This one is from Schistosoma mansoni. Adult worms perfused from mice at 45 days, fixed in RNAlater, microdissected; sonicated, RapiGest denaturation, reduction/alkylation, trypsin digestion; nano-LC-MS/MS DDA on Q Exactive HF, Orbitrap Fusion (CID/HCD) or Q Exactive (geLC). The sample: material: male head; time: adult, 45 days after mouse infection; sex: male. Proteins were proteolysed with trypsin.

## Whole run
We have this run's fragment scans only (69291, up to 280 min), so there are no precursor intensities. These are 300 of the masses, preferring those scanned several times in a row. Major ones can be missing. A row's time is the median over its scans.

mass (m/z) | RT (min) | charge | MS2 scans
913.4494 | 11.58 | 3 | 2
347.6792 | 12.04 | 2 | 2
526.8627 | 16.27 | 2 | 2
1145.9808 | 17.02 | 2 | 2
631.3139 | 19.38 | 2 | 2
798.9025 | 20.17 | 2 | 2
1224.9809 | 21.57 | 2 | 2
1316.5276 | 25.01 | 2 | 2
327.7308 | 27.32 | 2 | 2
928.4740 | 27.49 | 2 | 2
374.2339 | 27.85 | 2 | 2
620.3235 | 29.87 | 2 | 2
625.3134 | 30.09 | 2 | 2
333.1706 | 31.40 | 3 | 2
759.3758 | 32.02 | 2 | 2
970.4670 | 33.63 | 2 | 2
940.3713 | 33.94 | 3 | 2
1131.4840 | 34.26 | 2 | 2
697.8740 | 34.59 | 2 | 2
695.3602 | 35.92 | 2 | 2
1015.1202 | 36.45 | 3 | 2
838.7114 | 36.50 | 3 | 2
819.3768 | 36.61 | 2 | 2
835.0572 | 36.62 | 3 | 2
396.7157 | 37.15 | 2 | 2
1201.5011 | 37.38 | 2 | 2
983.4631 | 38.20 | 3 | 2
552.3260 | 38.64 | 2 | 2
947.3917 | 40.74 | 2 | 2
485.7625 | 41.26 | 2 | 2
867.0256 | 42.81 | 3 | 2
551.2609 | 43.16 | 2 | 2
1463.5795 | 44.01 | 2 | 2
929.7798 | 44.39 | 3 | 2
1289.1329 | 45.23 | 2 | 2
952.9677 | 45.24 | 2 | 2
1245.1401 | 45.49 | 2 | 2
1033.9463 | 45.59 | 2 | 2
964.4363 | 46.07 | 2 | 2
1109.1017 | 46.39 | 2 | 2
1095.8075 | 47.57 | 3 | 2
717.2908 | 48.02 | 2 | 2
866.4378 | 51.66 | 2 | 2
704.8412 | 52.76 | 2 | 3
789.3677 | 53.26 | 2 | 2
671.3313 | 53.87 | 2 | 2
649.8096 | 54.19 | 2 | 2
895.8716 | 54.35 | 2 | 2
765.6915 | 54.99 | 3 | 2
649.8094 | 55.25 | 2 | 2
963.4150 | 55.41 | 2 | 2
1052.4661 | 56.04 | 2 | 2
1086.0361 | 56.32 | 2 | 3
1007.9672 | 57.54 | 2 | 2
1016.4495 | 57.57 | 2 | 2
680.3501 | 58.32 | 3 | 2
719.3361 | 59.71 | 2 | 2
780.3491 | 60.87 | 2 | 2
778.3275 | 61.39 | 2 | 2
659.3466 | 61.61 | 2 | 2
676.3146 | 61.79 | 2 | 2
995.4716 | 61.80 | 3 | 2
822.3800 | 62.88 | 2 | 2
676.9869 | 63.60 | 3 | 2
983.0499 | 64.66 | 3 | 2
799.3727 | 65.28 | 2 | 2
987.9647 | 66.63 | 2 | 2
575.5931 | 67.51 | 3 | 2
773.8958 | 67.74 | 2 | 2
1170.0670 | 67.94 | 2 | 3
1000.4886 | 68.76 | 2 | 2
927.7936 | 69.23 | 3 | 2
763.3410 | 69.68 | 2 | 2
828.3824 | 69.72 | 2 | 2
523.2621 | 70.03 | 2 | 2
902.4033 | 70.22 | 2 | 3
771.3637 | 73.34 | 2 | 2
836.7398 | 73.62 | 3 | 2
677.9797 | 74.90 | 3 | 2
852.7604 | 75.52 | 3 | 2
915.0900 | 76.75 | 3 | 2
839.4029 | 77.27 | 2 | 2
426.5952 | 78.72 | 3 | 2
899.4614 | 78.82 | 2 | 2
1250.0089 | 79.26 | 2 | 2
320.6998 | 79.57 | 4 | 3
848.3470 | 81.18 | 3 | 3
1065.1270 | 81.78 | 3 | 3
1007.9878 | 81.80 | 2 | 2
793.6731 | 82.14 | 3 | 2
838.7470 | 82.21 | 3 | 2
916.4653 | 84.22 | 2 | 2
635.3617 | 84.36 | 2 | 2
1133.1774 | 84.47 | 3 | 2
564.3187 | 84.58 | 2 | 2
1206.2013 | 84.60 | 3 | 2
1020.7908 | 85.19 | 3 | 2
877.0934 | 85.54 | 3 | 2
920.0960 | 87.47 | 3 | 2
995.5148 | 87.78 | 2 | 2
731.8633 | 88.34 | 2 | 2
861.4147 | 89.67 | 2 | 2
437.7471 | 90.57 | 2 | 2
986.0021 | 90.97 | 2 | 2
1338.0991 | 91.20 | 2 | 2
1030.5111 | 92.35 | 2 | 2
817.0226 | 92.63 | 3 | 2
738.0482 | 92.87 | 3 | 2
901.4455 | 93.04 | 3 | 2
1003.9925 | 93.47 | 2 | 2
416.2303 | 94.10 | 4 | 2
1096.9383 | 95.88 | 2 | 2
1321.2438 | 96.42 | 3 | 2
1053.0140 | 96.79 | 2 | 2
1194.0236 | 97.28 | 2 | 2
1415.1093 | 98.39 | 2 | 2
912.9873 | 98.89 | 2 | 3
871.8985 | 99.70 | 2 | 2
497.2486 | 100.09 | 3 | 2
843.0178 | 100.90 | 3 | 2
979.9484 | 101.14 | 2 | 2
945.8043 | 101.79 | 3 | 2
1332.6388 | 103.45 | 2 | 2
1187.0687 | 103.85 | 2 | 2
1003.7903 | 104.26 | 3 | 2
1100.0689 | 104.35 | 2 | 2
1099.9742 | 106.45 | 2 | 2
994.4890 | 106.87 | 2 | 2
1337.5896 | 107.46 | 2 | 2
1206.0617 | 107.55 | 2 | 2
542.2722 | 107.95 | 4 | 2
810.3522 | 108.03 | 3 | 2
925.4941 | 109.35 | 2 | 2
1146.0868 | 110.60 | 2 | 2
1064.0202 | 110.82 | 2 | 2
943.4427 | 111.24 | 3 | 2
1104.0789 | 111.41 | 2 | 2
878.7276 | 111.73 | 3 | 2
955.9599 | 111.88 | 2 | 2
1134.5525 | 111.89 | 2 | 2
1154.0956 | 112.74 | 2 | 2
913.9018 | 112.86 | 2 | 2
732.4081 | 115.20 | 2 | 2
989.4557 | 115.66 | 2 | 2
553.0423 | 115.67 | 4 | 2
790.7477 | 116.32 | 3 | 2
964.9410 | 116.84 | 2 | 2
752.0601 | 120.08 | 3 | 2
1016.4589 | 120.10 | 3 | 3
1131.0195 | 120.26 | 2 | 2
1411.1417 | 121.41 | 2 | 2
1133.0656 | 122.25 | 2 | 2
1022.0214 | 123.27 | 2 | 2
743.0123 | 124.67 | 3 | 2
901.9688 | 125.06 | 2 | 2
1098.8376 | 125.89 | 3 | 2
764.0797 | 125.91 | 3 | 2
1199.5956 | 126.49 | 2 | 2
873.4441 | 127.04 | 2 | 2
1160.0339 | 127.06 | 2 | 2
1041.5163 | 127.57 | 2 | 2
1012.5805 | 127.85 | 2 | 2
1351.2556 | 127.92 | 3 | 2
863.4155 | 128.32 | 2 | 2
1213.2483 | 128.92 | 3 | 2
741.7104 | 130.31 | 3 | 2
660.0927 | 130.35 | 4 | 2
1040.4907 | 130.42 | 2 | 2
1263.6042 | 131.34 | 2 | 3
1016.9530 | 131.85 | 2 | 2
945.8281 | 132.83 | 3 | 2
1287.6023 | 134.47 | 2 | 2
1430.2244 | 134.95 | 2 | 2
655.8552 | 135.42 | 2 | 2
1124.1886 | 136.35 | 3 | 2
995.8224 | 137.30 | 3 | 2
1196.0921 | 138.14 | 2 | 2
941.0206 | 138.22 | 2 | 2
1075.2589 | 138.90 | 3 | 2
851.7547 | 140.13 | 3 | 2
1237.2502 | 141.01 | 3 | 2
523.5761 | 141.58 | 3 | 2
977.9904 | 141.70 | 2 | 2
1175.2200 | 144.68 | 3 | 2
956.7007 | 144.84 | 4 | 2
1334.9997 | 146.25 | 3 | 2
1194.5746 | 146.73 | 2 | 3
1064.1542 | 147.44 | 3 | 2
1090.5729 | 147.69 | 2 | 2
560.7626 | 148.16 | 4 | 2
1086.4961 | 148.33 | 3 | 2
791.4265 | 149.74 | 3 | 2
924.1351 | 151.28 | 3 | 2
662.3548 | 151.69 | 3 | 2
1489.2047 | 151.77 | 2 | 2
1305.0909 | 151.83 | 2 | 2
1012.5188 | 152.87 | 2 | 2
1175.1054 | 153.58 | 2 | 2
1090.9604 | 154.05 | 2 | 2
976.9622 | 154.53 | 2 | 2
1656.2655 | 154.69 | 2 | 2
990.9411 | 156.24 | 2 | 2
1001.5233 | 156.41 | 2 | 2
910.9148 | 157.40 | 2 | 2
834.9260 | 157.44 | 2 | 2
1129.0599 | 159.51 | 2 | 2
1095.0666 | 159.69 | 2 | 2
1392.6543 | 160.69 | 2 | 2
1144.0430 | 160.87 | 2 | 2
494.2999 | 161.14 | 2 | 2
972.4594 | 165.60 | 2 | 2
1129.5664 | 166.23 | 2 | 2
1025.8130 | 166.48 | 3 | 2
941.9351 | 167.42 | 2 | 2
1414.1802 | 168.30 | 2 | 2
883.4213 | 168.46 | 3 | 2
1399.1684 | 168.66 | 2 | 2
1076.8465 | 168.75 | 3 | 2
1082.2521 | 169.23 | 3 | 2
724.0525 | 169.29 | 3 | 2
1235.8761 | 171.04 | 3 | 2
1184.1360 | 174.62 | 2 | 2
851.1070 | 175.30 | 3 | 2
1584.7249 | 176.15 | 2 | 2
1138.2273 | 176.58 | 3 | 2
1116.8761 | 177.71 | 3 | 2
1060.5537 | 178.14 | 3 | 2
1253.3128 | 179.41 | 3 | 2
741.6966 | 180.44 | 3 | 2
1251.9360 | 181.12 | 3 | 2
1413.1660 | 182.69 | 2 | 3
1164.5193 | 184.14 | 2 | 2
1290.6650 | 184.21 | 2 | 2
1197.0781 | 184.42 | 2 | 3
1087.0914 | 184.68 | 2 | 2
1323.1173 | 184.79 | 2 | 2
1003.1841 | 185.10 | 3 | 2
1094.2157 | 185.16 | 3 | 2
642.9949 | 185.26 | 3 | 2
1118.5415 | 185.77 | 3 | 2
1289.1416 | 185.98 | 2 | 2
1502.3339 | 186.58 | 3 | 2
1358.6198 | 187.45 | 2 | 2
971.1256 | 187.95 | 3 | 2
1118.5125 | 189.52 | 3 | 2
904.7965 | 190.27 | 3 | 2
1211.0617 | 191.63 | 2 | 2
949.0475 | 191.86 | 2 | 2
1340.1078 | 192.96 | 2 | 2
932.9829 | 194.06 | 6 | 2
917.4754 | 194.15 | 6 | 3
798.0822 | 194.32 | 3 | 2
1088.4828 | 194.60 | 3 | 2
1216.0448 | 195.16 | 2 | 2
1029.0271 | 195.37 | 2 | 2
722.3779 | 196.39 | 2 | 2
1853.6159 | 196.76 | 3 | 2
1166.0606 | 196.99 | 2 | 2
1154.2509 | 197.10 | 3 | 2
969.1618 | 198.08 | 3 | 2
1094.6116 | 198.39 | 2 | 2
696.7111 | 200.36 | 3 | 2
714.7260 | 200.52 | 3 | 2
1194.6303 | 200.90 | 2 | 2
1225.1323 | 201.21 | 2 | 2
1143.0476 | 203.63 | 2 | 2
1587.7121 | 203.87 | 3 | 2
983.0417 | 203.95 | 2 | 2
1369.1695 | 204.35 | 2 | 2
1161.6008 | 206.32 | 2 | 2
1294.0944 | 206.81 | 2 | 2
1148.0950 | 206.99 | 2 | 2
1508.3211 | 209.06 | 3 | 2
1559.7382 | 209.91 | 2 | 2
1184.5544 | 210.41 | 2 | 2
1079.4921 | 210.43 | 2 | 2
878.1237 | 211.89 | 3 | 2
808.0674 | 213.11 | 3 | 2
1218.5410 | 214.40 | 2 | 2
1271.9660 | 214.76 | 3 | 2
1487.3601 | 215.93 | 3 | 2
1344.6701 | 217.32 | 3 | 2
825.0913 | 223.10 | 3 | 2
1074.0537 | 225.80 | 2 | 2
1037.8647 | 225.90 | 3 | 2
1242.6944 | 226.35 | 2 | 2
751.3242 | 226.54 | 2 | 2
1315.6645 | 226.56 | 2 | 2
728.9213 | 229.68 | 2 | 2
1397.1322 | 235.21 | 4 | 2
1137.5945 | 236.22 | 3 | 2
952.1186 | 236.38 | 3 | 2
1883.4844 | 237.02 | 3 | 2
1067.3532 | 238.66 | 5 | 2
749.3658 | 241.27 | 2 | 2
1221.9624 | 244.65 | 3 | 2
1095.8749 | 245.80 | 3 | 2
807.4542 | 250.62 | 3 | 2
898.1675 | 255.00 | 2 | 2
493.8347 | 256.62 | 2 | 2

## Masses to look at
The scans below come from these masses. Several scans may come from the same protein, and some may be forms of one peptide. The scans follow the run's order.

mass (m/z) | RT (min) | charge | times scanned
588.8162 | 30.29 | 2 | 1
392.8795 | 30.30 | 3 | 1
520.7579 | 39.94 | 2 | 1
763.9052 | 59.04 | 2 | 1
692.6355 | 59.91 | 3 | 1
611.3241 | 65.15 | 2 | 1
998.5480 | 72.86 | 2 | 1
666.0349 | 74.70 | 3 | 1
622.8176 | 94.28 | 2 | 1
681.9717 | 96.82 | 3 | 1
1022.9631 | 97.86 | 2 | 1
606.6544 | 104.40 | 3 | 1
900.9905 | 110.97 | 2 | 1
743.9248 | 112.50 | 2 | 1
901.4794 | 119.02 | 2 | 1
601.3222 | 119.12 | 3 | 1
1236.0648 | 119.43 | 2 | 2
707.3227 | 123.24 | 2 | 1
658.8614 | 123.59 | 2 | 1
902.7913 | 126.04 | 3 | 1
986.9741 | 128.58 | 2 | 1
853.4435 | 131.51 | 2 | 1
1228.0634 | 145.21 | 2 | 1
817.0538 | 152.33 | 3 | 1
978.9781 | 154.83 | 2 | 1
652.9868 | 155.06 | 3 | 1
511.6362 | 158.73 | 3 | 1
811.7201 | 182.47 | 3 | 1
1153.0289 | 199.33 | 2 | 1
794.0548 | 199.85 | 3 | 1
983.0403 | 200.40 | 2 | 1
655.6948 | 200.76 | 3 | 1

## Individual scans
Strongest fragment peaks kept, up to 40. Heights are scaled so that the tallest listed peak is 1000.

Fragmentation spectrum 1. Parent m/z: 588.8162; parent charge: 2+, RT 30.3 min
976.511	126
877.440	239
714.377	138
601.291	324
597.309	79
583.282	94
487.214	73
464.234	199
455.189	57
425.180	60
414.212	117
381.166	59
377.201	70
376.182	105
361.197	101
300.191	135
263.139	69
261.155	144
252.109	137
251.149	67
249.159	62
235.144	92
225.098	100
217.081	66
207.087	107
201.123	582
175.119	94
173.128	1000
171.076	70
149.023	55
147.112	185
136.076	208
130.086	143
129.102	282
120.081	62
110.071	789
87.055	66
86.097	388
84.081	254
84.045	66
Candidates: {"SLVYIHSTEK": 0.99}
Fragment ions: imm E-H2O 84.045, imm K-NH3 84.081, imm L/I 86.097, imm H 110.071, y1-H2O+ 129.102, y1-NH3+ 130.086, imm Y 136.076, y1+ 147.112, a2+ 173.128, b2+ 201.123, internal HS-H2O 207.087, internal HS 225.098, internal VY-CO 235.144, internal IH 251.149, internal VY 263.139, b3+ 300.191, y3+ 377.201, internal YIH 414.212, internal HSTE 455.189, y4+ 464.234, y5-H2O+ 583.282, y5+ 601.291, y6+ 714.377, y7+ 877.440, y8+ 976.511

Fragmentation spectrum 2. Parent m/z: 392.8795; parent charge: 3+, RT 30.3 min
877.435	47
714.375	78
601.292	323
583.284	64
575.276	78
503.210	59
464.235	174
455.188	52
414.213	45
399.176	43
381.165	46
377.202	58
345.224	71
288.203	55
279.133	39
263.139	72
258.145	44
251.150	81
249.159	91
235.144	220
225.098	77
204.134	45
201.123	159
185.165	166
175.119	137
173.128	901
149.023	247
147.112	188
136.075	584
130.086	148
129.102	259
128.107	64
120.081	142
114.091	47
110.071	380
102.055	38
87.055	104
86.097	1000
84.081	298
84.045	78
The same neutral mass as scan 1, at another charge and at about the same time. Recurring here: that scan's b2+, y1+, y3+, y4+, y5+, y6+ and y7+.
Candidates: {"SLVYIHSTEK": 0.99}
Fragment ions: imm E-H2O 84.045, imm K-NH3 84.081, imm L/I 86.097, imm E 102.055, imm H 110.071, y1-H2O+ 129.102, y1-NH3+ 130.086, imm Y 136.075, y1+ 147.112, a2+ 173.128, b2+ 201.123, internal HS 225.098, internal VY-CO 235.144, internal IH 251.150, y2-H2O+ 258.145, internal VY 263.139, y3+ 377.202, internal YIH 414.213, internal HSTE 455.188, y4+ 464.235, y5-H2O+ 583.284, y5+ 601.292, y6+ 714.375, y7+ 877.435

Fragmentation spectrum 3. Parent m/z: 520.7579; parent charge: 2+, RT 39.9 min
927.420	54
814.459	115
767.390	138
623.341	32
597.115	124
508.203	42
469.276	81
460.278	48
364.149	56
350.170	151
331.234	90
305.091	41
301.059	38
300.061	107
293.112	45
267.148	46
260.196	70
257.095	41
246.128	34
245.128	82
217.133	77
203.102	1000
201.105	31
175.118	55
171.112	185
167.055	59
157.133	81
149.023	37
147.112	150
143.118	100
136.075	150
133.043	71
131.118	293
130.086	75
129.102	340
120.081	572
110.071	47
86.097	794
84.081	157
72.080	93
Candidates: {"LC[Carbamidomethyl]GSYEALK": 0.99}
Fragment ions: imm K-NH3 84.081, imm L/I 86.097, y1-H2O+ 129.102, y1-NH3+ 130.086, imm C(cam) 133.043, imm Y 136.075, y1+ 147.112, a2+ 246.128, y2+ 260.196, internal C[Carbamidomethyl]GS 305.091, y3+ 331.234, internal YEA 364.149, y4+ 460.278, y5+ 623.341, y7+ 767.390, y8+ 927.420

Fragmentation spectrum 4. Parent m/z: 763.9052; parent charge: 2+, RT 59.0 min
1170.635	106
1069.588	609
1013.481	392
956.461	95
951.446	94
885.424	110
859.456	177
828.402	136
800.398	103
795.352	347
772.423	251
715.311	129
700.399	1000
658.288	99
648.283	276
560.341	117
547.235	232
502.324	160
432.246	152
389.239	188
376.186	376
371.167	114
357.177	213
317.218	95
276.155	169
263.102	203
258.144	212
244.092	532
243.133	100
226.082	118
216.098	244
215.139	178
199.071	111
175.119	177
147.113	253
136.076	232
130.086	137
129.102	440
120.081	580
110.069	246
Candidates: {"NEITPLSPDKN[Deamidated]GLK": 0.99}
Fragment ions: y1-H2O+ 129.102, y1-NH3+ 130.086, y1+ 147.113, a2+ 216.098, b2-H2O+ 226.082, b2+ 244.092, y3+ 317.218, b3+ 357.177, y4+ 432.246, y5+ 560.341, y7+ 772.423, y8+ 859.456, y10+ 1069.588, y11+ 1170.635

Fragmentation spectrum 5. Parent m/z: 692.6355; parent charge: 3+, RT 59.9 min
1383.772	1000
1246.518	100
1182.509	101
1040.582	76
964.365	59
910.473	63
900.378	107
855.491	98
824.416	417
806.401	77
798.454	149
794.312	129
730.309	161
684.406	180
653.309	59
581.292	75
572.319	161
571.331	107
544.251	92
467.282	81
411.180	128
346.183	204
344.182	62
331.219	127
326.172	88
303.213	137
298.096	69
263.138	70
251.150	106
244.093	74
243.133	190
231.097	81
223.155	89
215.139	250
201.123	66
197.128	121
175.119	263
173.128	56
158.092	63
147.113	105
Candidates: {"LEIC[Carbamidomethyl]HLGPQSM[Oxidation]GEM[Oxidation]DGNR": 0.90}
Fragment ions: y1-NH3+ 158.092, y1+ 175.119, a2+ 215.139, b2+ 243.133, y3+ 346.183, internal IC[Carbamidomethyl]H 411.180, y5-CH4SO+ 544.251, b5+ 653.309, y7-CH4SO+ 730.309, y7+ 794.312, y12-CH4SO+ 1246.518

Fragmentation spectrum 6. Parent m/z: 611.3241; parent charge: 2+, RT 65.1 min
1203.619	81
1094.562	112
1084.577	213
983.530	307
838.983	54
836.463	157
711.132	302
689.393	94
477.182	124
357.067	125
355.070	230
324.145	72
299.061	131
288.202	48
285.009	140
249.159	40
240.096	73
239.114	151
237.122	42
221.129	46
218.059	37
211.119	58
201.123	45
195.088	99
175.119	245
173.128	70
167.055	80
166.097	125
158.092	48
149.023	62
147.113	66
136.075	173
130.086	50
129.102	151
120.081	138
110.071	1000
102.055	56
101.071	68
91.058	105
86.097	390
Candidates: {"HTFFSSQVLR": 0.99}
Fragment ions: imm L/I 86.097, imm Q 101.071, imm H 110.071, imm F 120.081, y1-NH3+ 158.092, y1+ 175.119, a2+ 211.119, b2+ 239.114, y2+ 288.202, y6+ 689.393, y7+ 836.463, y8+ 983.530, y9+ 1084.577

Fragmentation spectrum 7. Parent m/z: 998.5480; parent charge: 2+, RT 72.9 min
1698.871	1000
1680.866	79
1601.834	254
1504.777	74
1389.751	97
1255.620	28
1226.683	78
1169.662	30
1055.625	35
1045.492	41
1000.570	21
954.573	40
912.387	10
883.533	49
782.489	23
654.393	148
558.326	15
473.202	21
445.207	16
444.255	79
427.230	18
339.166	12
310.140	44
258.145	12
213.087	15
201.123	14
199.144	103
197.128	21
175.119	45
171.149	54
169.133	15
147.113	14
Candidates: {"VVVPPDYGNTATKPIPATR": 0.99}
Fragment ions: internal VP-CO 169.133, a2+ 171.149, y1+ 175.119, internal VP 197.128, b2+ 199.144, internal PD 213.087, internal PPD 310.140, y4-NH3+ 427.230, y4+ 444.255, internal PPDY 473.202, y6+ 654.393, y7+ 782.489, y8+ 883.533, y9+ 954.573, y10+ 1055.625, y11+ 1169.662, y12+ 1226.683, y13+ 1389.751, y14+ 1504.777, y15+ 1601.834, y16-H2O+ 1680.866, y16+ 1698.871

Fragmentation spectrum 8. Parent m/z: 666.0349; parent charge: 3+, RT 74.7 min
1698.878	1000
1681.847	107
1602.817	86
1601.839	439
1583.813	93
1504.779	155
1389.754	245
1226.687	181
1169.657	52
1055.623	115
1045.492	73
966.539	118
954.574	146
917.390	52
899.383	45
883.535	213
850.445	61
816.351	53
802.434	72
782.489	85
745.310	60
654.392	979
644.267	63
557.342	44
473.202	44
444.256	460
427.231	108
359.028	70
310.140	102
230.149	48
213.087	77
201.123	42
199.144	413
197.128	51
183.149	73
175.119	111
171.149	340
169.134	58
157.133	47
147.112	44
The same neutral mass as scan 7, in a different charge state, but 2 min later. The peaks in common include that scan's y9+, y10+, y11+, y12+, y13+, y14+, y15+ and y16+.
Candidates: {"VVVPPDYGNTATKPIPATR": 0.99}
Fragment ions: internal VP-CO 169.134, a2+ 171.149, y1+ 175.119, internal VP 197.128, b2+ 199.144, internal PD 213.087, internal TK 230.149, internal PPD 310.140, y4-NH3+ 427.231, y4+ 444.256, internal PPDY 473.202, y5+ 557.342, internal PPDYGN 644.267, y6+ 654.392, y7+ 782.489, y8+ 883.535, y9+ 954.574, y10+ 1055.623, y11+ 1169.657, y12+ 1226.687, y13+ 1389.754, y14+ 1504.779, y15-H2O+ 1583.813, y15+ 1601.839, y16-NH3+ 1681.847, y16+ 1698.878

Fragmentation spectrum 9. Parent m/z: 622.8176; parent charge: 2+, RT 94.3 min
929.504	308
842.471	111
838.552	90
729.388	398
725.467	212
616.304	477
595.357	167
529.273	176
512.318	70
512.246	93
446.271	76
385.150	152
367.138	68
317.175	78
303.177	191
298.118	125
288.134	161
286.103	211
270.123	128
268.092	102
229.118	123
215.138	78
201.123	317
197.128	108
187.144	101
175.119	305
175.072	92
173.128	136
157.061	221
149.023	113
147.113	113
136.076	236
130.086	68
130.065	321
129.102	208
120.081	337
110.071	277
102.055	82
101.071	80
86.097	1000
Candidates: {"EWSLISPEQR": 0.99}
Fragment ions: imm L/I 86.097, imm Q 101.071, a1+ 102.055, internal SL-CO 173.128, y1+ 175.119, internal SL 201.123, a2+ 288.134, b2-H2O+ 298.118, y2+ 303.177, b3-H2O+ 385.150, y4-NH3+ 512.246, y4+ 529.273, y5+ 616.304, y6+ 729.388, y7+ 842.471, y8+ 929.504

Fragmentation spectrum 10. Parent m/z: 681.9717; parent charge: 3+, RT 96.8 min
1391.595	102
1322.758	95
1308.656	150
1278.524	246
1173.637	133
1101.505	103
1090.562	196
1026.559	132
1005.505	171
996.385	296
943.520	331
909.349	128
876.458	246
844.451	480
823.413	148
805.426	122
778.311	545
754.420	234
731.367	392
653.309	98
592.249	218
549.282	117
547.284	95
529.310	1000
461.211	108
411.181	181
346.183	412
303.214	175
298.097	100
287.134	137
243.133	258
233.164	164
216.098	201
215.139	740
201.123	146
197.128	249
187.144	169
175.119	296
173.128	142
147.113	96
Compared with scan 5, this peptide measures about 31.99 Da lighter. Recurring here: scan 5's b2+, b5+, y1+ and y3+.
Candidates: {"LEIC[Carbamidomethyl]HLGPQSMGEMDGNR": 0.99}
Fragment ions: y1+ 175.119, a2+ 215.139, b2+ 243.133, y3+ 346.183, internal IC[Carbamidomethyl]H 411.181, y4+ 461.211, y5+ 592.249, b5+ 653.309, y7+ 778.311, b7+ 823.413, y8+ 909.349, y9+ 996.385, y12+ 1278.524, y13+ 1391.595

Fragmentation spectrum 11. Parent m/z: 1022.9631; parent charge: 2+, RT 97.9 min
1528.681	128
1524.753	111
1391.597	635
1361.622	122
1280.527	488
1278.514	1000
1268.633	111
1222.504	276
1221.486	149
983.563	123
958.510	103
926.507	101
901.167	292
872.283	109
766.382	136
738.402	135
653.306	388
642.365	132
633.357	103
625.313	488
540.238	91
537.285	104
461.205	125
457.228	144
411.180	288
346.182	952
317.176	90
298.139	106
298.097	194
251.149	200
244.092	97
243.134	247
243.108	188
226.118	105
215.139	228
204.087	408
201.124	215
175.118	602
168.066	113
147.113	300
Candidates: {"LEIC[Carbamidomethyl]HLGPQSMGEMDGNR at M+1": 0.90}
Fragment ions: y1+ 175.118, a2+ 215.139, internal PQ 226.118, b2+ 243.134, internal HL 251.149, internal C[Carbamidomethyl]H 298.097, y3+ 346.182, internal IC[Carbamidomethyl]H 411.180, y4+ 461.205, a5+ 625.313, b5+ 653.306, b6+ 766.382, y11+ 1221.486, y12+ 1278.514, y13+ 1391.597, y14+ 1528.681

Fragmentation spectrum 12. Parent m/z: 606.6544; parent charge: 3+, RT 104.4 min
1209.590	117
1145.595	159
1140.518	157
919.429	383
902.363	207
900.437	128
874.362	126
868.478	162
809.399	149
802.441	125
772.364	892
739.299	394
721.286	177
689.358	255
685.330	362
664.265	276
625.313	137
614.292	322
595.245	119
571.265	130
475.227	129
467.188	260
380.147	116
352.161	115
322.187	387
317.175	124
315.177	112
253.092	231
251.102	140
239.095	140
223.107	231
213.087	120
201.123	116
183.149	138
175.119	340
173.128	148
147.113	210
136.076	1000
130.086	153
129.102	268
Candidates: {"LPN[Deamidated]GLIM[Oxidation]GHAYSITSVK": 0.55}
Fragment ions: y1-H2O+ 129.102, y1-NH3+ 130.086, imm Y 136.076, y1+ 147.113, a2+ 183.149, y8+ 868.478, y11-CH4SO+ 1145.595, y11+ 1209.590

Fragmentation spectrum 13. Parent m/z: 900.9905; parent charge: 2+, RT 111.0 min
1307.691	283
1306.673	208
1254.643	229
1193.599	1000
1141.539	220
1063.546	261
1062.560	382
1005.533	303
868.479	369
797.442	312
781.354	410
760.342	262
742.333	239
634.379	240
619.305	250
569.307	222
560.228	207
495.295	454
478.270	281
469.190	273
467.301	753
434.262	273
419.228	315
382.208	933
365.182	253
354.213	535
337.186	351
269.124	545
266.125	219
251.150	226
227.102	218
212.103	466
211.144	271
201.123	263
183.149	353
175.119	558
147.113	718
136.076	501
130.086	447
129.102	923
Candidates: {"LPNGLIMGHAYSITSVK": 0.99}
Fragment ions: y1-H2O+ 129.102, y1-NH3+ 130.086, imm Y 136.076, y1+ 147.113, a2+ 183.149, internal SI 201.123, b2+ 211.144, internal PN 212.103, internal GHA 266.125, internal PNG 269.124, a4+ 354.213, b4-NH3+ 365.182, b4+ 382.208, y4+ 434.262, a5+ 467.301, b5-NH3+ 478.270, b5+ 495.295, b12-NH3++ 619.305, y6+ 634.379, y7+ 797.442, y8+ 868.479, y9+ 1005.533, y10+ 1062.560, y11+ 1193.599, b12+ 1254.643, y12+ 1306.673

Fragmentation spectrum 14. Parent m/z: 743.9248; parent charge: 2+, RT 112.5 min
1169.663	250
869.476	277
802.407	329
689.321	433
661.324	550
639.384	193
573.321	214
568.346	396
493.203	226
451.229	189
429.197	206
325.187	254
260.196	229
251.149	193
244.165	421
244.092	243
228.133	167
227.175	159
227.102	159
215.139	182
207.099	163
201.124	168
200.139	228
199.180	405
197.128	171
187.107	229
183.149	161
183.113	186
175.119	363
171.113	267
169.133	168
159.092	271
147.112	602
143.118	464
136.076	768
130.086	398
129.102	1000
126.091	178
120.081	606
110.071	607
Candidates: {"KDTPSNLLQVMLK": 0.90}
Fragment ions: y1-H2O+ 129.102, y1-NH3+ 130.086, y1+ 147.112, b2-NH3+ 227.102, y2+ 260.196, b8+ 869.476

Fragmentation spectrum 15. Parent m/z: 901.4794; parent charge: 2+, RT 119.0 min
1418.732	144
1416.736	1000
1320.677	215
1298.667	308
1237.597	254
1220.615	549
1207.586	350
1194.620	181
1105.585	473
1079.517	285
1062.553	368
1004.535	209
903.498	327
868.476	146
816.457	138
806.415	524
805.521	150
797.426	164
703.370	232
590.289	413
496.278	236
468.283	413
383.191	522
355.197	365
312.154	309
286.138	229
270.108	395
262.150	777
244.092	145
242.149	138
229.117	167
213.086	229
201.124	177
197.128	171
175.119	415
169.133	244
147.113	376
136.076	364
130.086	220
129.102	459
Relative to scan 13, this peptide measures about 0.98 Da heavier. Recurring here: scan 13's y1+, y8+ and y10+. Shifted by that mass: scan 13's b4+ to 383.191, b5+ to 496.278.
Candidates: {"LPN[Deamidated]GLIMGHAYSITSVK": 0.80}
Fragment ions: y1-H2O+ 129.102, y1-NH3+ 130.086, imm Y 136.076, y1+ 147.113, internal PN[Deamidated]G 270.108, internal N[Deamidated]GL 286.138, a4+ 355.197, b4+ 383.191, a5+ 468.283, b5+ 496.278, b8+ 797.426, y8+ 868.476, y10+ 1062.553, b12-H2O+ 1237.597

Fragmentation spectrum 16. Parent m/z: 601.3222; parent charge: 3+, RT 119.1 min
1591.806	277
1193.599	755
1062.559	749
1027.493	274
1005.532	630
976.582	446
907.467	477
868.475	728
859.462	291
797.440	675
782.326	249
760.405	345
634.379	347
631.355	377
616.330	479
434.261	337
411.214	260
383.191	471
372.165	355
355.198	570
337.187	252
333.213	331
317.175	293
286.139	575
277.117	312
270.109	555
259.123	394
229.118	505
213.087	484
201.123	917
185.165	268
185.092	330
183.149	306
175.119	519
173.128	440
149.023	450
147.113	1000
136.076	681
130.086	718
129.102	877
Against scan 13, this peptide measures about 0.98 Da heavier. Recurring here: that scan's y1+, y4+, y6+, y7+, y8+, y10+ and y11+. Shifted by that mass: scan 13's b4+ to 383.191.
Candidates: {"LPN[Deamidated]GLIMGHAYSITSVK": 0.95}
Fragment ions: y1-H2O+ 129.102, y1-NH3+ 130.086, imm Y 136.076, y1+ 147.113, internal SI-CO 173.128, a2+ 183.149, internal PN[Deamidated]-CO 185.092, internal SI 201.123, internal PN[Deamidated] 213.087, internal PN[Deamidated]G 270.109, internal N[Deamidated]GL 286.139, y3+ 333.213, a4+ 355.198, internal HAY 372.165, b4+ 383.191, y4+ 434.261, y6+ 634.379, y7+ 797.440, y8+ 868.475, y10+ 1062.559, y11+ 1193.599, y15+ 1591.806

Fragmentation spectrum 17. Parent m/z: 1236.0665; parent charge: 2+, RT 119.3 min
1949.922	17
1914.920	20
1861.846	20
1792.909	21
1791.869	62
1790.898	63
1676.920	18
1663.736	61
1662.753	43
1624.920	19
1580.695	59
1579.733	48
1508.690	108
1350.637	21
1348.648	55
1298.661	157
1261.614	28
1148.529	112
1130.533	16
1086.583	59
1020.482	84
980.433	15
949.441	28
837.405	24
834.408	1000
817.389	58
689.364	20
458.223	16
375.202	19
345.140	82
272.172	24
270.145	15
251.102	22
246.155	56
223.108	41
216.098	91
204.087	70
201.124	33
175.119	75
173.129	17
Candidates: {"SQELSSLM[Oxidation]AC[Carbamidomethyl]SIQADPNTFEAR": 0.99}
Fragment ions: internal LS-CO 173.129, y1+ 175.119, internal LS 201.124, b2+ 216.098, y2+ 246.155, b3+ 345.140, y3+ 375.202, b4+ 458.223, y7-NH3+ 817.389, y7+ 834.408, y8+ 949.441, y9+ 1020.482, y10-H2O+ 1130.533, y10+ 1148.529, y11+ 1261.614, y12+ 1348.648, y13+ 1508.690, y14+ 1579.733, y15-CH4SO+ 1662.753

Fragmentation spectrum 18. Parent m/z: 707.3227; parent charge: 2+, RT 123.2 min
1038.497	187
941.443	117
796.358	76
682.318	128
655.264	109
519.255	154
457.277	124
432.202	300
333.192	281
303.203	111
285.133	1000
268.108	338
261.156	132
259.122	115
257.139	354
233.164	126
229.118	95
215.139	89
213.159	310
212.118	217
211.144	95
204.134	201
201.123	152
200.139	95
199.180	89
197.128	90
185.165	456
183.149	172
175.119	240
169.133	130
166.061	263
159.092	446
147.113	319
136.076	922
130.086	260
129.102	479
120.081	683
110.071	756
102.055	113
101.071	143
Candidates: {"FHFWNYGEWK": 0.99}
Fragment ions: imm E 102.055, imm H 110.071, imm F 120.081, y1-H2O+ 129.102, y1-NH3+ 130.086, imm Y 136.076, y1+ 147.113, imm W 159.092, a2+ 257.139, b2+ 285.133, y2+ 333.192, b3+ 432.202, y4+ 519.255, y5+ 682.318, y6+ 796.358

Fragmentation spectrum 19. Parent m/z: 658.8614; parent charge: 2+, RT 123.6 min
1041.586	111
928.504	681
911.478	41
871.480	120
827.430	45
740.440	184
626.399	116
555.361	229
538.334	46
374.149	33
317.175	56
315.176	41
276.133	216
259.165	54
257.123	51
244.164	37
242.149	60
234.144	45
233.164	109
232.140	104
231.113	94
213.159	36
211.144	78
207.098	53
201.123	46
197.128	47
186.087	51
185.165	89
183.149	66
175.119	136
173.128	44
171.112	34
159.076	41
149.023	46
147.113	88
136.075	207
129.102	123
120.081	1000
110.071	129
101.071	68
Candidates: {"GAFIGMNAPLIGR": 0.99}
Fragment ions: a2+ 101.071, imm F 120.081, internal IG 171.112, y1+ 175.119, internal PL-CO 183.149, internal NA 186.087, internal PL 211.144, y2+ 232.140, b3+ 276.133, internal GMNA 374.149, y5-NH3+ 538.334, y5+ 555.361, y6+ 626.399, y7+ 740.440, y8+ 871.480, y9-NH3+ 911.478, y9+ 928.504, y10+ 1041.586

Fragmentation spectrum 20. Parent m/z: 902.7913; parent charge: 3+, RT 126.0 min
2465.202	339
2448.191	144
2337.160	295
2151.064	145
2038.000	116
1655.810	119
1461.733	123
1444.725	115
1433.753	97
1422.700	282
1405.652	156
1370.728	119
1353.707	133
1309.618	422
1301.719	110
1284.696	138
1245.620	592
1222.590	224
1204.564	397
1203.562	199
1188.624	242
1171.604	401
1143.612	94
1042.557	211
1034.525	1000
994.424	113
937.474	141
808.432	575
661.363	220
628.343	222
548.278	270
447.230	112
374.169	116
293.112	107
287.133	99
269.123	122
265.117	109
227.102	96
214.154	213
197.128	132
Candidates: {"QIQWLRPHEIC[Carbamidomethyl]PNPEFITGGASR": 0.99}
Fragment ions: a2+ 214.154, internal PE 227.102, internal TGGA 287.133, internal PEF 374.169, y5+ 447.230, y6+ 548.278, y7+ 661.363, y8+ 808.432, y9+ 937.474, y10+ 1034.525, b8-NH3+ 1042.557, b9-NH3+ 1171.604, b9+ 1188.624, y12+ 1245.620, b10-NH3+ 1284.696, b10+ 1301.719, y13+ 1405.652, a11+ 1433.753, b11-NH3+ 1444.725, b11+ 1461.733, b13-NH3+ 1655.810, y18+ 2038.000, y19+ 2151.064, y20+ 2337.160, y21-NH3+ 2448.191, y21+ 2465.202

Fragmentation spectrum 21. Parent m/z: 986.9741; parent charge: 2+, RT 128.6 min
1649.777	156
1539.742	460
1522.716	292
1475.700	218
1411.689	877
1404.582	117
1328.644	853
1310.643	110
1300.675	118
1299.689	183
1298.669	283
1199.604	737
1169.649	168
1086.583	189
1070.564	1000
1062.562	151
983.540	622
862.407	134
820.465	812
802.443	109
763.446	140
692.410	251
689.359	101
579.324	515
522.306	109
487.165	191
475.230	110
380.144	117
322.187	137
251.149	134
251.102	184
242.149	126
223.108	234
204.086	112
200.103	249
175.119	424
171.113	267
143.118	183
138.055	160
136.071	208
Candidates: {"AVAQQM[Oxidation]EESYGALGSIFR": 0.99}
Fragment ions: a2+ 143.118, b2+ 171.113, y1+ 175.119, internal AQ 200.103, internal SY-CO 223.108, b3+ 242.149, internal SY 251.102, y2+ 322.187, internal ESY 380.144, y4+ 522.306, y5+ 579.324, y6+ 692.410, y7+ 763.446, y8+ 820.465, y9+ 983.540, y10+ 1070.564, y11+ 1199.604, y12-H2O+ 1310.643, y12+ 1328.644, y13-CH4SO+ 1411.689, y14-CH4SO+ 1539.742

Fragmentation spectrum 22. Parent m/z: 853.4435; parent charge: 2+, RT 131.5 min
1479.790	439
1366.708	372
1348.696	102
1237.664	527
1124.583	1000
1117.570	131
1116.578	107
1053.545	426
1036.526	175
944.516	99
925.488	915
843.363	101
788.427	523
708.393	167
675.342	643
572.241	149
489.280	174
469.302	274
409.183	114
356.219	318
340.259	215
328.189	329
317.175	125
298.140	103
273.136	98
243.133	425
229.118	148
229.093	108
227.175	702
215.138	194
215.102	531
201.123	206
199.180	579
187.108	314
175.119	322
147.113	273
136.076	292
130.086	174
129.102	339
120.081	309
Candidates: {"DVLYVGDHVYGDILK": 0.90}
Fragment ions: y1-H2O+ 129.102, y1-NH3+ 130.086, imm Y 136.076, y1+ 147.113, a2+ 187.108, b2+ 215.102, b3+ 328.189, y6+ 708.393, y8+ 944.516, y10+ 1116.578
Likely also present: LILEIAQHLGENTVR (2+, m/z 853.48): y1+ 175.119, b2+ 227.175, b3+ 340.259, b4+ 469.302, y4+ 489.280, y6+ 675.342, y7+ 788.427, y8+ 925.488, y9+ 1053.545, y10+ 1124.583, y11+ 1237.664, y12+ 1366.708, y13+ 1479.790

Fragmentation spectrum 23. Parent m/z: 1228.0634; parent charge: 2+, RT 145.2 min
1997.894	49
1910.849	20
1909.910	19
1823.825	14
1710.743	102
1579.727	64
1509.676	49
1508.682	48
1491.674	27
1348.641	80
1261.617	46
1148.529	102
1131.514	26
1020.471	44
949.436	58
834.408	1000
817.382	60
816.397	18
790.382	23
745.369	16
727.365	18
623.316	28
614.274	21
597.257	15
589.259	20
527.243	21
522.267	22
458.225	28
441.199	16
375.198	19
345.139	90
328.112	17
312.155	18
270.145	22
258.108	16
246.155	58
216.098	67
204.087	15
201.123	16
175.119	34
Compared with scan 17, this peptide measures about 16.01 Da lighter. The peaks in common include scan 17's y7+, y8+, y9+, y10+, y11+, y12+, y13+ and y14+.
Candidates: {"SQELSSLMAC[Carbamidomethyl]SIQADPNTFEAR": 0.99}
Fragment ions: y1+ 175.119, internal LS 201.123, b2+ 216.098, y2+ 246.155, internal QE 258.108, b3-NH3+ 328.112, b3+ 345.139, y3+ 375.198, b4-NH3+ 441.199, b4+ 458.225, y4+ 522.267, b5-H2O+ 527.243, internal PNTFE 589.259, b6-H2O+ 614.274, y5+ 623.316, b7-H2O+ 727.365, b7+ 745.369, y7-H2O+ 816.397, y7-NH3+ 817.382, y7+ 834.408, y8+ 949.436, y9+ 1020.471, y10-NH3+ 1131.514, y10+ 1148.529, y11+ 1261.617, y12+ 1348.641, y13-NH3+ 1491.674, y13+ 1508.682, y13+ M+1 1509.676, y14+ 1579.727, y15+ 1710.743, y16+ 1823.825, y17+ 1910.849, y18+ 1997.894

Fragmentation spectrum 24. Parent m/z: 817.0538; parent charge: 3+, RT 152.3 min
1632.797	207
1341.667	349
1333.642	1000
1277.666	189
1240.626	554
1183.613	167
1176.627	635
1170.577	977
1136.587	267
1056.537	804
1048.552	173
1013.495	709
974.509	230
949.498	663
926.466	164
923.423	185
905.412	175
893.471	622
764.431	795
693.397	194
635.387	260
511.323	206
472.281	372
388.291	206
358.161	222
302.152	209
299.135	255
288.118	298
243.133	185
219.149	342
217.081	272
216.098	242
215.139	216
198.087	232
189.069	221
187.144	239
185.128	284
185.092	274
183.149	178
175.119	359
Candidates: {"GGTTSEALEDFTGGISEM[Oxidation]FDLKK": 0.90}
Fragment ions: b3-H2O+ 198.087, b3+ 216.098, internal SEA 288.118, b4-H2O+ 299.135, internal LED 358.161, y3+ 388.291, y7+ 926.466, y8-CH4SO+ 949.498, y8+ 1013.495, y11-CH4SO+ 1176.627, y10+ 1183.613, y11+ 1240.626, y12-CH4SO+ 1277.666, y12+ 1341.667

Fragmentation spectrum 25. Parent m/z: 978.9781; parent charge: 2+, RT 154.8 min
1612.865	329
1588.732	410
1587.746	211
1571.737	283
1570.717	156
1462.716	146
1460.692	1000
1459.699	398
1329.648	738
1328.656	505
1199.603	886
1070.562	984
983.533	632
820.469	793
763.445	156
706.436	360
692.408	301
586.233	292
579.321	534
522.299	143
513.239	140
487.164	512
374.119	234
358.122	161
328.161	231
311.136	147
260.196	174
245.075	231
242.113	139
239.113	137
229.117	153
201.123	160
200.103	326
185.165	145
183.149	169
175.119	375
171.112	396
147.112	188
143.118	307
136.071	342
Compared with scan 21, the neutral mass is about 15.99 Da lighter. The peaks in common include that scan's y5+, y6+, y7+, y8+, y9+, y10+, y11+ and y12+.
Candidates: {"AVAQQMEESYGALGSIFR": 0.99}
Fragment ions: a2+ 143.118, b2+ 171.112, y1+ 175.119, internal AQ 200.103, internal SI 201.123, internal AQQ 328.161, y4+ 522.299, y5+ 579.321, y6+ 692.408, y7+ 763.445, y8+ 820.469, y9+ 983.533, y10+ 1070.562, y11+ 1199.603, y12+ 1328.656, y12+ M+1 1329.648, y13+ 1459.699, y14-NH3+ 1570.717, y14+ 1587.746

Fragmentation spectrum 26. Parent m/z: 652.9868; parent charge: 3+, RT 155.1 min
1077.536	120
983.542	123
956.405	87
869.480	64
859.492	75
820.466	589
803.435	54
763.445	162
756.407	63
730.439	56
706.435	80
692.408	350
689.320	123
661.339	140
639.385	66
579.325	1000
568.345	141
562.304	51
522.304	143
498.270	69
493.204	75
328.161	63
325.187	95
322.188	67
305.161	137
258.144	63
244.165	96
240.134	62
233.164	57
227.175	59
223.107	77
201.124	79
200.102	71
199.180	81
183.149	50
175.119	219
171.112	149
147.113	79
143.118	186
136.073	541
The same neutral mass as scan 25, at another charge and at about the same time. Shared peaks include scan 25's b2+, y1+, y4+, y5+, y6+, y7+ and y8+.
Candidates: {"AVAQQMEESYGALGSIFR": 0.99}
Fragment ions: imm Y 136.073, a2+ 143.118, b2+ 171.112, y1+ 175.119, internal AQ 200.102, internal SI 201.124, internal LGS-H2O 240.134, internal LGS 258.144, y2-NH3+ 305.161, y2+ 322.188, internal AQQ 328.161, b5+ 498.270, y4+ 522.304, y5-NH3+ 562.304, y5+ 579.325, y6+ 692.408, y7+ 763.445, y8-NH3+ 803.435, y8+ 820.466, b9-H2O+ 956.405

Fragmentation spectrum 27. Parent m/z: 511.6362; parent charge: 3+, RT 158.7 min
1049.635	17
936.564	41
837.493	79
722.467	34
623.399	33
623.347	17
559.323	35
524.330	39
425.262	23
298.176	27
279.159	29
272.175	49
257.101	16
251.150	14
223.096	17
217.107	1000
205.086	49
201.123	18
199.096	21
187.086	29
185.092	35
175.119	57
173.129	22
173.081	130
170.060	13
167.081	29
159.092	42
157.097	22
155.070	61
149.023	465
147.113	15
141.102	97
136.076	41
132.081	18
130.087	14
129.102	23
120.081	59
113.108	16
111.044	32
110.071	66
Candidates: {"LWPSLVDVVVLHR": 0.98}
Fragment ions: imm H 110.071, imm W 159.092, y1+ 175.119, a2+ 272.175, y3+ 425.262, y4+ 524.330, y5+ 623.399, y6+ 722.467, y7+ 837.493, y8+ 936.564

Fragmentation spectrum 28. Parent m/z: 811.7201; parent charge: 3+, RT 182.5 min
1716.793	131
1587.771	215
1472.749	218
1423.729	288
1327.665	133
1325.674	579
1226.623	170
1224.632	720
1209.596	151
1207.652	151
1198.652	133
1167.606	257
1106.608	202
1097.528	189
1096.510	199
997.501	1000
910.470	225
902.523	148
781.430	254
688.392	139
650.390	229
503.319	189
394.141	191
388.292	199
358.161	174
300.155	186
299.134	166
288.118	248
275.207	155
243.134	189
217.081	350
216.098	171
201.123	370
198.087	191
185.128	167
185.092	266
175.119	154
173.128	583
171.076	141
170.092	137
Against scan 24, the neutral mass is about 16.00 Da lighter. Recurring here: that scan's b3+ and y3+. Shifted by that mass: scan 24's y7+ to 910.470, y8+ to 997.501, y10+ to 1167.606, y11+ to 1224.632, y12+ to 1325.674.
Candidates: {"GGTTSEALEDFTGGISEMFDLKK": 0.99}
Fragment ions: internal IS-CO 173.128, internal AL 185.128, b3-H2O+ 198.087, internal IS 201.123, b3+ 216.098, internal SE 217.081, internal LE 243.134, y2+ 275.207, internal SEA 288.118, b4-H2O+ 299.134, internal LED 358.161, y3+ 388.292, internal MFD 394.141, y4+ 503.319, y5+ 650.390, y6+ 781.430, y7+ 910.470, y8+ 997.501, y10+ 1167.606, y11+ 1224.632, y12+ 1325.674, y13+ 1472.749, y14+ 1587.771

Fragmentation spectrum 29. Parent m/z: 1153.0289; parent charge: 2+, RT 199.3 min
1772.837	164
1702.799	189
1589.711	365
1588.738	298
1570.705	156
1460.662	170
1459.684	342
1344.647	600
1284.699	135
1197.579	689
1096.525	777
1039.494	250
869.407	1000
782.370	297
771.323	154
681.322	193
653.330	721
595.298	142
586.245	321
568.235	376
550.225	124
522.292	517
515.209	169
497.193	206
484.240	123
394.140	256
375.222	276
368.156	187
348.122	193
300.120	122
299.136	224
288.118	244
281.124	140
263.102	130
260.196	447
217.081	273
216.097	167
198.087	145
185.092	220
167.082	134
Relative to scan 28, the neutral mass is about 128.10 Da lighter. Recurring here: scan 28's b3+. Shifted by that mass: scan 28's y3+ to 260.196 (y2+ here), y4+ to 375.222 (y3+ here), y5+ to 522.292 (y4+ here), y6+ to 653.330 (y5+ here), y7+ to 782.370 (y6+ here).
Candidates: {"GGTTSEALEDFTGGISEMFDLK": 0.99}
Fragment ions: b3-H2O+ 198.087, b3+ 216.097, internal SE 217.081, y2+ 260.196, internal DF 263.102, internal SEA 288.118, b4-H2O+ 299.136, internal SEM 348.122, y3+ 375.222, internal MFD 394.140, b6-H2O+ 515.209, y4+ 522.292, b7-H2O+ 586.245, y5+ 653.330, y6+ 782.370, y7+ 869.407, y9+ 1039.494, y10+ 1096.525, y11+ 1197.579, y12+ 1344.647, y13+ 1459.684, y14-H2O+ 1570.705, y14+ 1588.738, y16+ 1772.837

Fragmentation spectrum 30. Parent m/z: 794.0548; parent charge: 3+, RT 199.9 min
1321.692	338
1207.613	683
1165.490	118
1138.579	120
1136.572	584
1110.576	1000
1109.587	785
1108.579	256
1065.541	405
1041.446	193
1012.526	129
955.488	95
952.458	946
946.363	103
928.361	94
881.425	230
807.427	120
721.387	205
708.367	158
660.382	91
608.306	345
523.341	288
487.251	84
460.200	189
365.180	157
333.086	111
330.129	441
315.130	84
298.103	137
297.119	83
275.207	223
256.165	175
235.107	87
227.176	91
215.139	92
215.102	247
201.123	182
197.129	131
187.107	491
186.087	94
Candidates: {"QGELGDC[Carbamidomethyl]WLLAAIAC[Carbamidomethyl]LSMDKK at M+1": 0.99}
Fragment ions: b2+ 186.087, y3-NH3++ 187.107, internal LS 201.123, internal LL 227.176, internal LAA 256.165, y2+ 275.207, b3-H2O+ 297.119, b3-NH3+ 298.103, b3+ 315.130, internal GDC[Carbamidomethyl] 333.086, internal C[Carbamidomethyl]WL 460.200, y5+ 608.306, y6+ 721.387, y7+ 881.425, b8-H2O+ 928.361, b8+ 946.363, y8+ 952.458, b9-H2O+ 1041.446, y9+ 1065.541, y10+ 1136.572, y11+ 1207.613

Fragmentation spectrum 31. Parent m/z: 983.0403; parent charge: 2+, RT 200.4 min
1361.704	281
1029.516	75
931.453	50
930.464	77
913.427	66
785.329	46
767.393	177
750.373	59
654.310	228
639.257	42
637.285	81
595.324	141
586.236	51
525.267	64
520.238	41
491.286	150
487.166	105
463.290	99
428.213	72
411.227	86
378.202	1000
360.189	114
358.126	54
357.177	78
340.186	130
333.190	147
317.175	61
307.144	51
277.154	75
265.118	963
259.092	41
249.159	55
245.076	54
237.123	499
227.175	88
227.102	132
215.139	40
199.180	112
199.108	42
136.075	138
Candidates: {"TYLIIPELANEIYVWK": 0.90}
Fragment ions: imm Y 136.075, internal PE-CO 199.108, internal LI-CO 199.180, internal PE 227.102, internal LI 227.175, a2+ 237.123, internal YL-CO 249.159, b2+ 265.118, internal YL 277.154, y2+ 333.190, internal IPE 340.186, internal NEI 357.177, b3-H2O+ 360.189, b3+ 378.202, internal ELAN 428.213, a4+ 463.290, b4+ 491.286, internal NEIY 520.238, internal PELAN 525.267, y4+ 595.324, internal PELANE 654.310, y11+ 1361.704

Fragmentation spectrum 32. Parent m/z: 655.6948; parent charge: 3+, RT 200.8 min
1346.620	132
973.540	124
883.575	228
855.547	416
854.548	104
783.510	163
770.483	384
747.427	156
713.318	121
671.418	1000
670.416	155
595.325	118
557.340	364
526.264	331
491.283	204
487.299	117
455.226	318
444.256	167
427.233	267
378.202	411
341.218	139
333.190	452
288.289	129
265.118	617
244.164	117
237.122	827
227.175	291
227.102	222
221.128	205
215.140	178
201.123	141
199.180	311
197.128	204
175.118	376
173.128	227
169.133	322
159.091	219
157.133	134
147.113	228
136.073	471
The same neutral mass as scan 31, in a different charge state and at about the same time. The peaks in common include that scan's b2+, b3+, b4+, y2+ and y4+.
Candidates: {"TYLIIPELANEIYVWK": 0.90}
Fragment ions: imm Y 136.073, y1+ 147.113, imm W 159.091, a2+ 237.122, b2+ 265.118, y2+ 333.190, b3+ 378.202, b4+ 491.283, y4+ 595.325

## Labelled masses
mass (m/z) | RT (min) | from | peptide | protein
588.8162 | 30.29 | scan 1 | SLVYIHSTEK | Family C2 unassigned peptidase (C02 family) (A0A3Q0KJ03)
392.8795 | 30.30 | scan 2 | SLVYIHSTEK | Family C2 unassigned peptidase (C02 family) (A0A3Q0KJ03)
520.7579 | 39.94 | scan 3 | LC[Carbamidomethyl]GSYEALK | Family C2 unassigned peptidase (C02 family) (A0A3Q0KJ03)
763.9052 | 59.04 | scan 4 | NEITPLSPDKN[Deamidated]GLK | Putative cytosolic purine 5-nucleotidase (A0A3Q0KP95)
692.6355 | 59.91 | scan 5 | LEIC[Carbamidomethyl]HLGPQSM[Oxidation]GEM[Oxidation]DGNR | Family C2 unassigned peptidase (C02 family) (A0A3Q0KJ03)
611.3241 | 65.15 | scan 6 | HTFFSSQVLR | Putative cytosolic purine 5-nucleotidase (A0A3Q0KP95)
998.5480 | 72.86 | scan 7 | VVVPPDYGNTATKPIPATR | Family C2 unassigned peptidase (C02 family) (A0A3Q0KJ03)
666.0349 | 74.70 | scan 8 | VVVPPDYGNTATKPIPATR | Family C2 unassigned peptidase (C02 family) (A0A3Q0KJ03)
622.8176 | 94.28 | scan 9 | EWSLISPEQR | Family C2 unassigned peptidase (C02 family) (A0A3Q0KJ03)
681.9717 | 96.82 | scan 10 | LEIC[Carbamidomethyl]HLGPQSMGEMDGNR | Family C2 unassigned peptidase (C02 family) (A0A3Q0KJ03)
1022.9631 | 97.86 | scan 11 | LEIC[Carbamidomethyl]HLGPQSMGEMDGNR at M+1 | Family C2 unassigned peptidase (C02 family) (A0A3Q0KJ03)
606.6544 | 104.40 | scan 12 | LPN[Deamidated]GLIM[Oxidation]GHAYSITSVK (uncertain) | Family C2 unassigned peptidase (C02 family) (A0A3Q0KJ03), if the peptide is right
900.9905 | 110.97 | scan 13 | LPNGLIMGHAYSITSVK | Family C2 unassigned peptidase (C02 family) (A0A3Q0KJ03)
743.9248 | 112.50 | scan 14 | KDTPSNLLQVMLK | Family C2 unassigned peptidase (C02 family) (A0A3Q0KJ03)
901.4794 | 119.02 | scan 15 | LPN[Deamidated]GLIMGHAYSITSVK (uncertain) | Family C2 unassigned peptidase (C02 family) (A0A3Q0KJ03), if the peptide is right
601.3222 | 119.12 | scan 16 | LPN[Deamidated]GLIMGHAYSITSVK | Family C2 unassigned peptidase (C02 family) (A0A3Q0KJ03)
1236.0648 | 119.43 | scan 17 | SQELSSLM[Oxidation]AC[Carbamidomethyl]SIQADPNTFEAR | Family C2 unassigned peptidase (C02 family) (A0A3Q0KJ03)
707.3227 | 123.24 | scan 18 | FHFWNYGEWK | Family C2 unassigned peptidase (C02 family) (A0A3Q0KJ03)
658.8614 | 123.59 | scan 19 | GAFIGMNAPLIGR | Family C2 unassigned peptidase (C02 family) (A0A3Q0KJ03)
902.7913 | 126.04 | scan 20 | QIQWLRPHEIC[Carbamidomethyl]PNPEFITGGASR | Family C2 unassigned peptidase (C02 family) (A0A3Q0KJ03)
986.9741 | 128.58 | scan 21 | AVAQQM[Oxidation]EESYGALGSIFR | Putative cytosolic purine 5-nucleotidase (A0A3Q0KP95)
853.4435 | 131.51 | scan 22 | DVLYVGDHVYGDILK | Putative cytosolic purine 5-nucleotidase (A0A3Q0KP95)
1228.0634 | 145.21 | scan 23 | SQELSSLMAC[Carbamidomethyl]SIQADPNTFEAR | Family C2 unassigned peptidase (C02 family) (A0A3Q0KJ03)
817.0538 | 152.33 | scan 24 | GGTTSEALEDFTGGISEM[Oxidation]FDLKK | Family C2 unassigned peptidase (C02 family) (A0A3Q0KJ03)
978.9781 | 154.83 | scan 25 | AVAQQMEESYGALGSIFR | Putative cytosolic purine 5-nucleotidase (A0A3Q0KP95)
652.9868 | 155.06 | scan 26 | AVAQQMEESYGALGSIFR | Putative cytosolic purine 5-nucleotidase (A0A3Q0KP95)
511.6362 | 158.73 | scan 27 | LWPSLVDVVVLHR | Molybdopterin synthase sulfur carrier subunit (A0A5K4F8J9)
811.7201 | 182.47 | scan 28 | GGTTSEALEDFTGGISEMFDLKK | Family C2 unassigned peptidase (C02 family) (A0A3Q0KJ03)
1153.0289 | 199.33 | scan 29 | GGTTSEALEDFTGGISEMFDLK | Family C2 unassigned peptidase (C02 family) (A0A3Q0KJ03)
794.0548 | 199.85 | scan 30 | QGELGDC[Carbamidomethyl]WLLAAIAC[Carbamidomethyl]LSMDKK at M+1 | Family C2 unassigned peptidase (C02 family) (A0A3Q0KJ03)
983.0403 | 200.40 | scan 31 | TYLIIPELANEIYVWK | Putative cytosolic purine 5-nucleotidase (A0A3Q0KP95)
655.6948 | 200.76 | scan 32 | TYLIIPELANEIYVWK | Putative cytosolic purine 5-nucleotidase (A0A3Q0KP95)

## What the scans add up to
- Scans 1, 2, 3, 5, 7, 8, 9, 10, 11, 13, 14, 16, 17, 18, 19, 20, 23, 24, 28, 29 and 30: 14 peptides of Family C2 unassigned peptidase (C02 family) (A0A3Q0KJ03). These scans cover residues 36-48, 79-97, 143-165, 170-190, 212-221, 235-244, 259-341, 379-388 and 415-432 of its 779 residues. Scans 12 and 15 may belong here too.
- Scans 4, 6, 21, 22, 25, 26, 31 and 32: 5 peptides of Putative cytosolic purine 5-nucleotidase (A0A3Q0KP95). These scans cover residues 332-346, 355-370, 412-429, 434-443 and 503-516 of its 546 residues.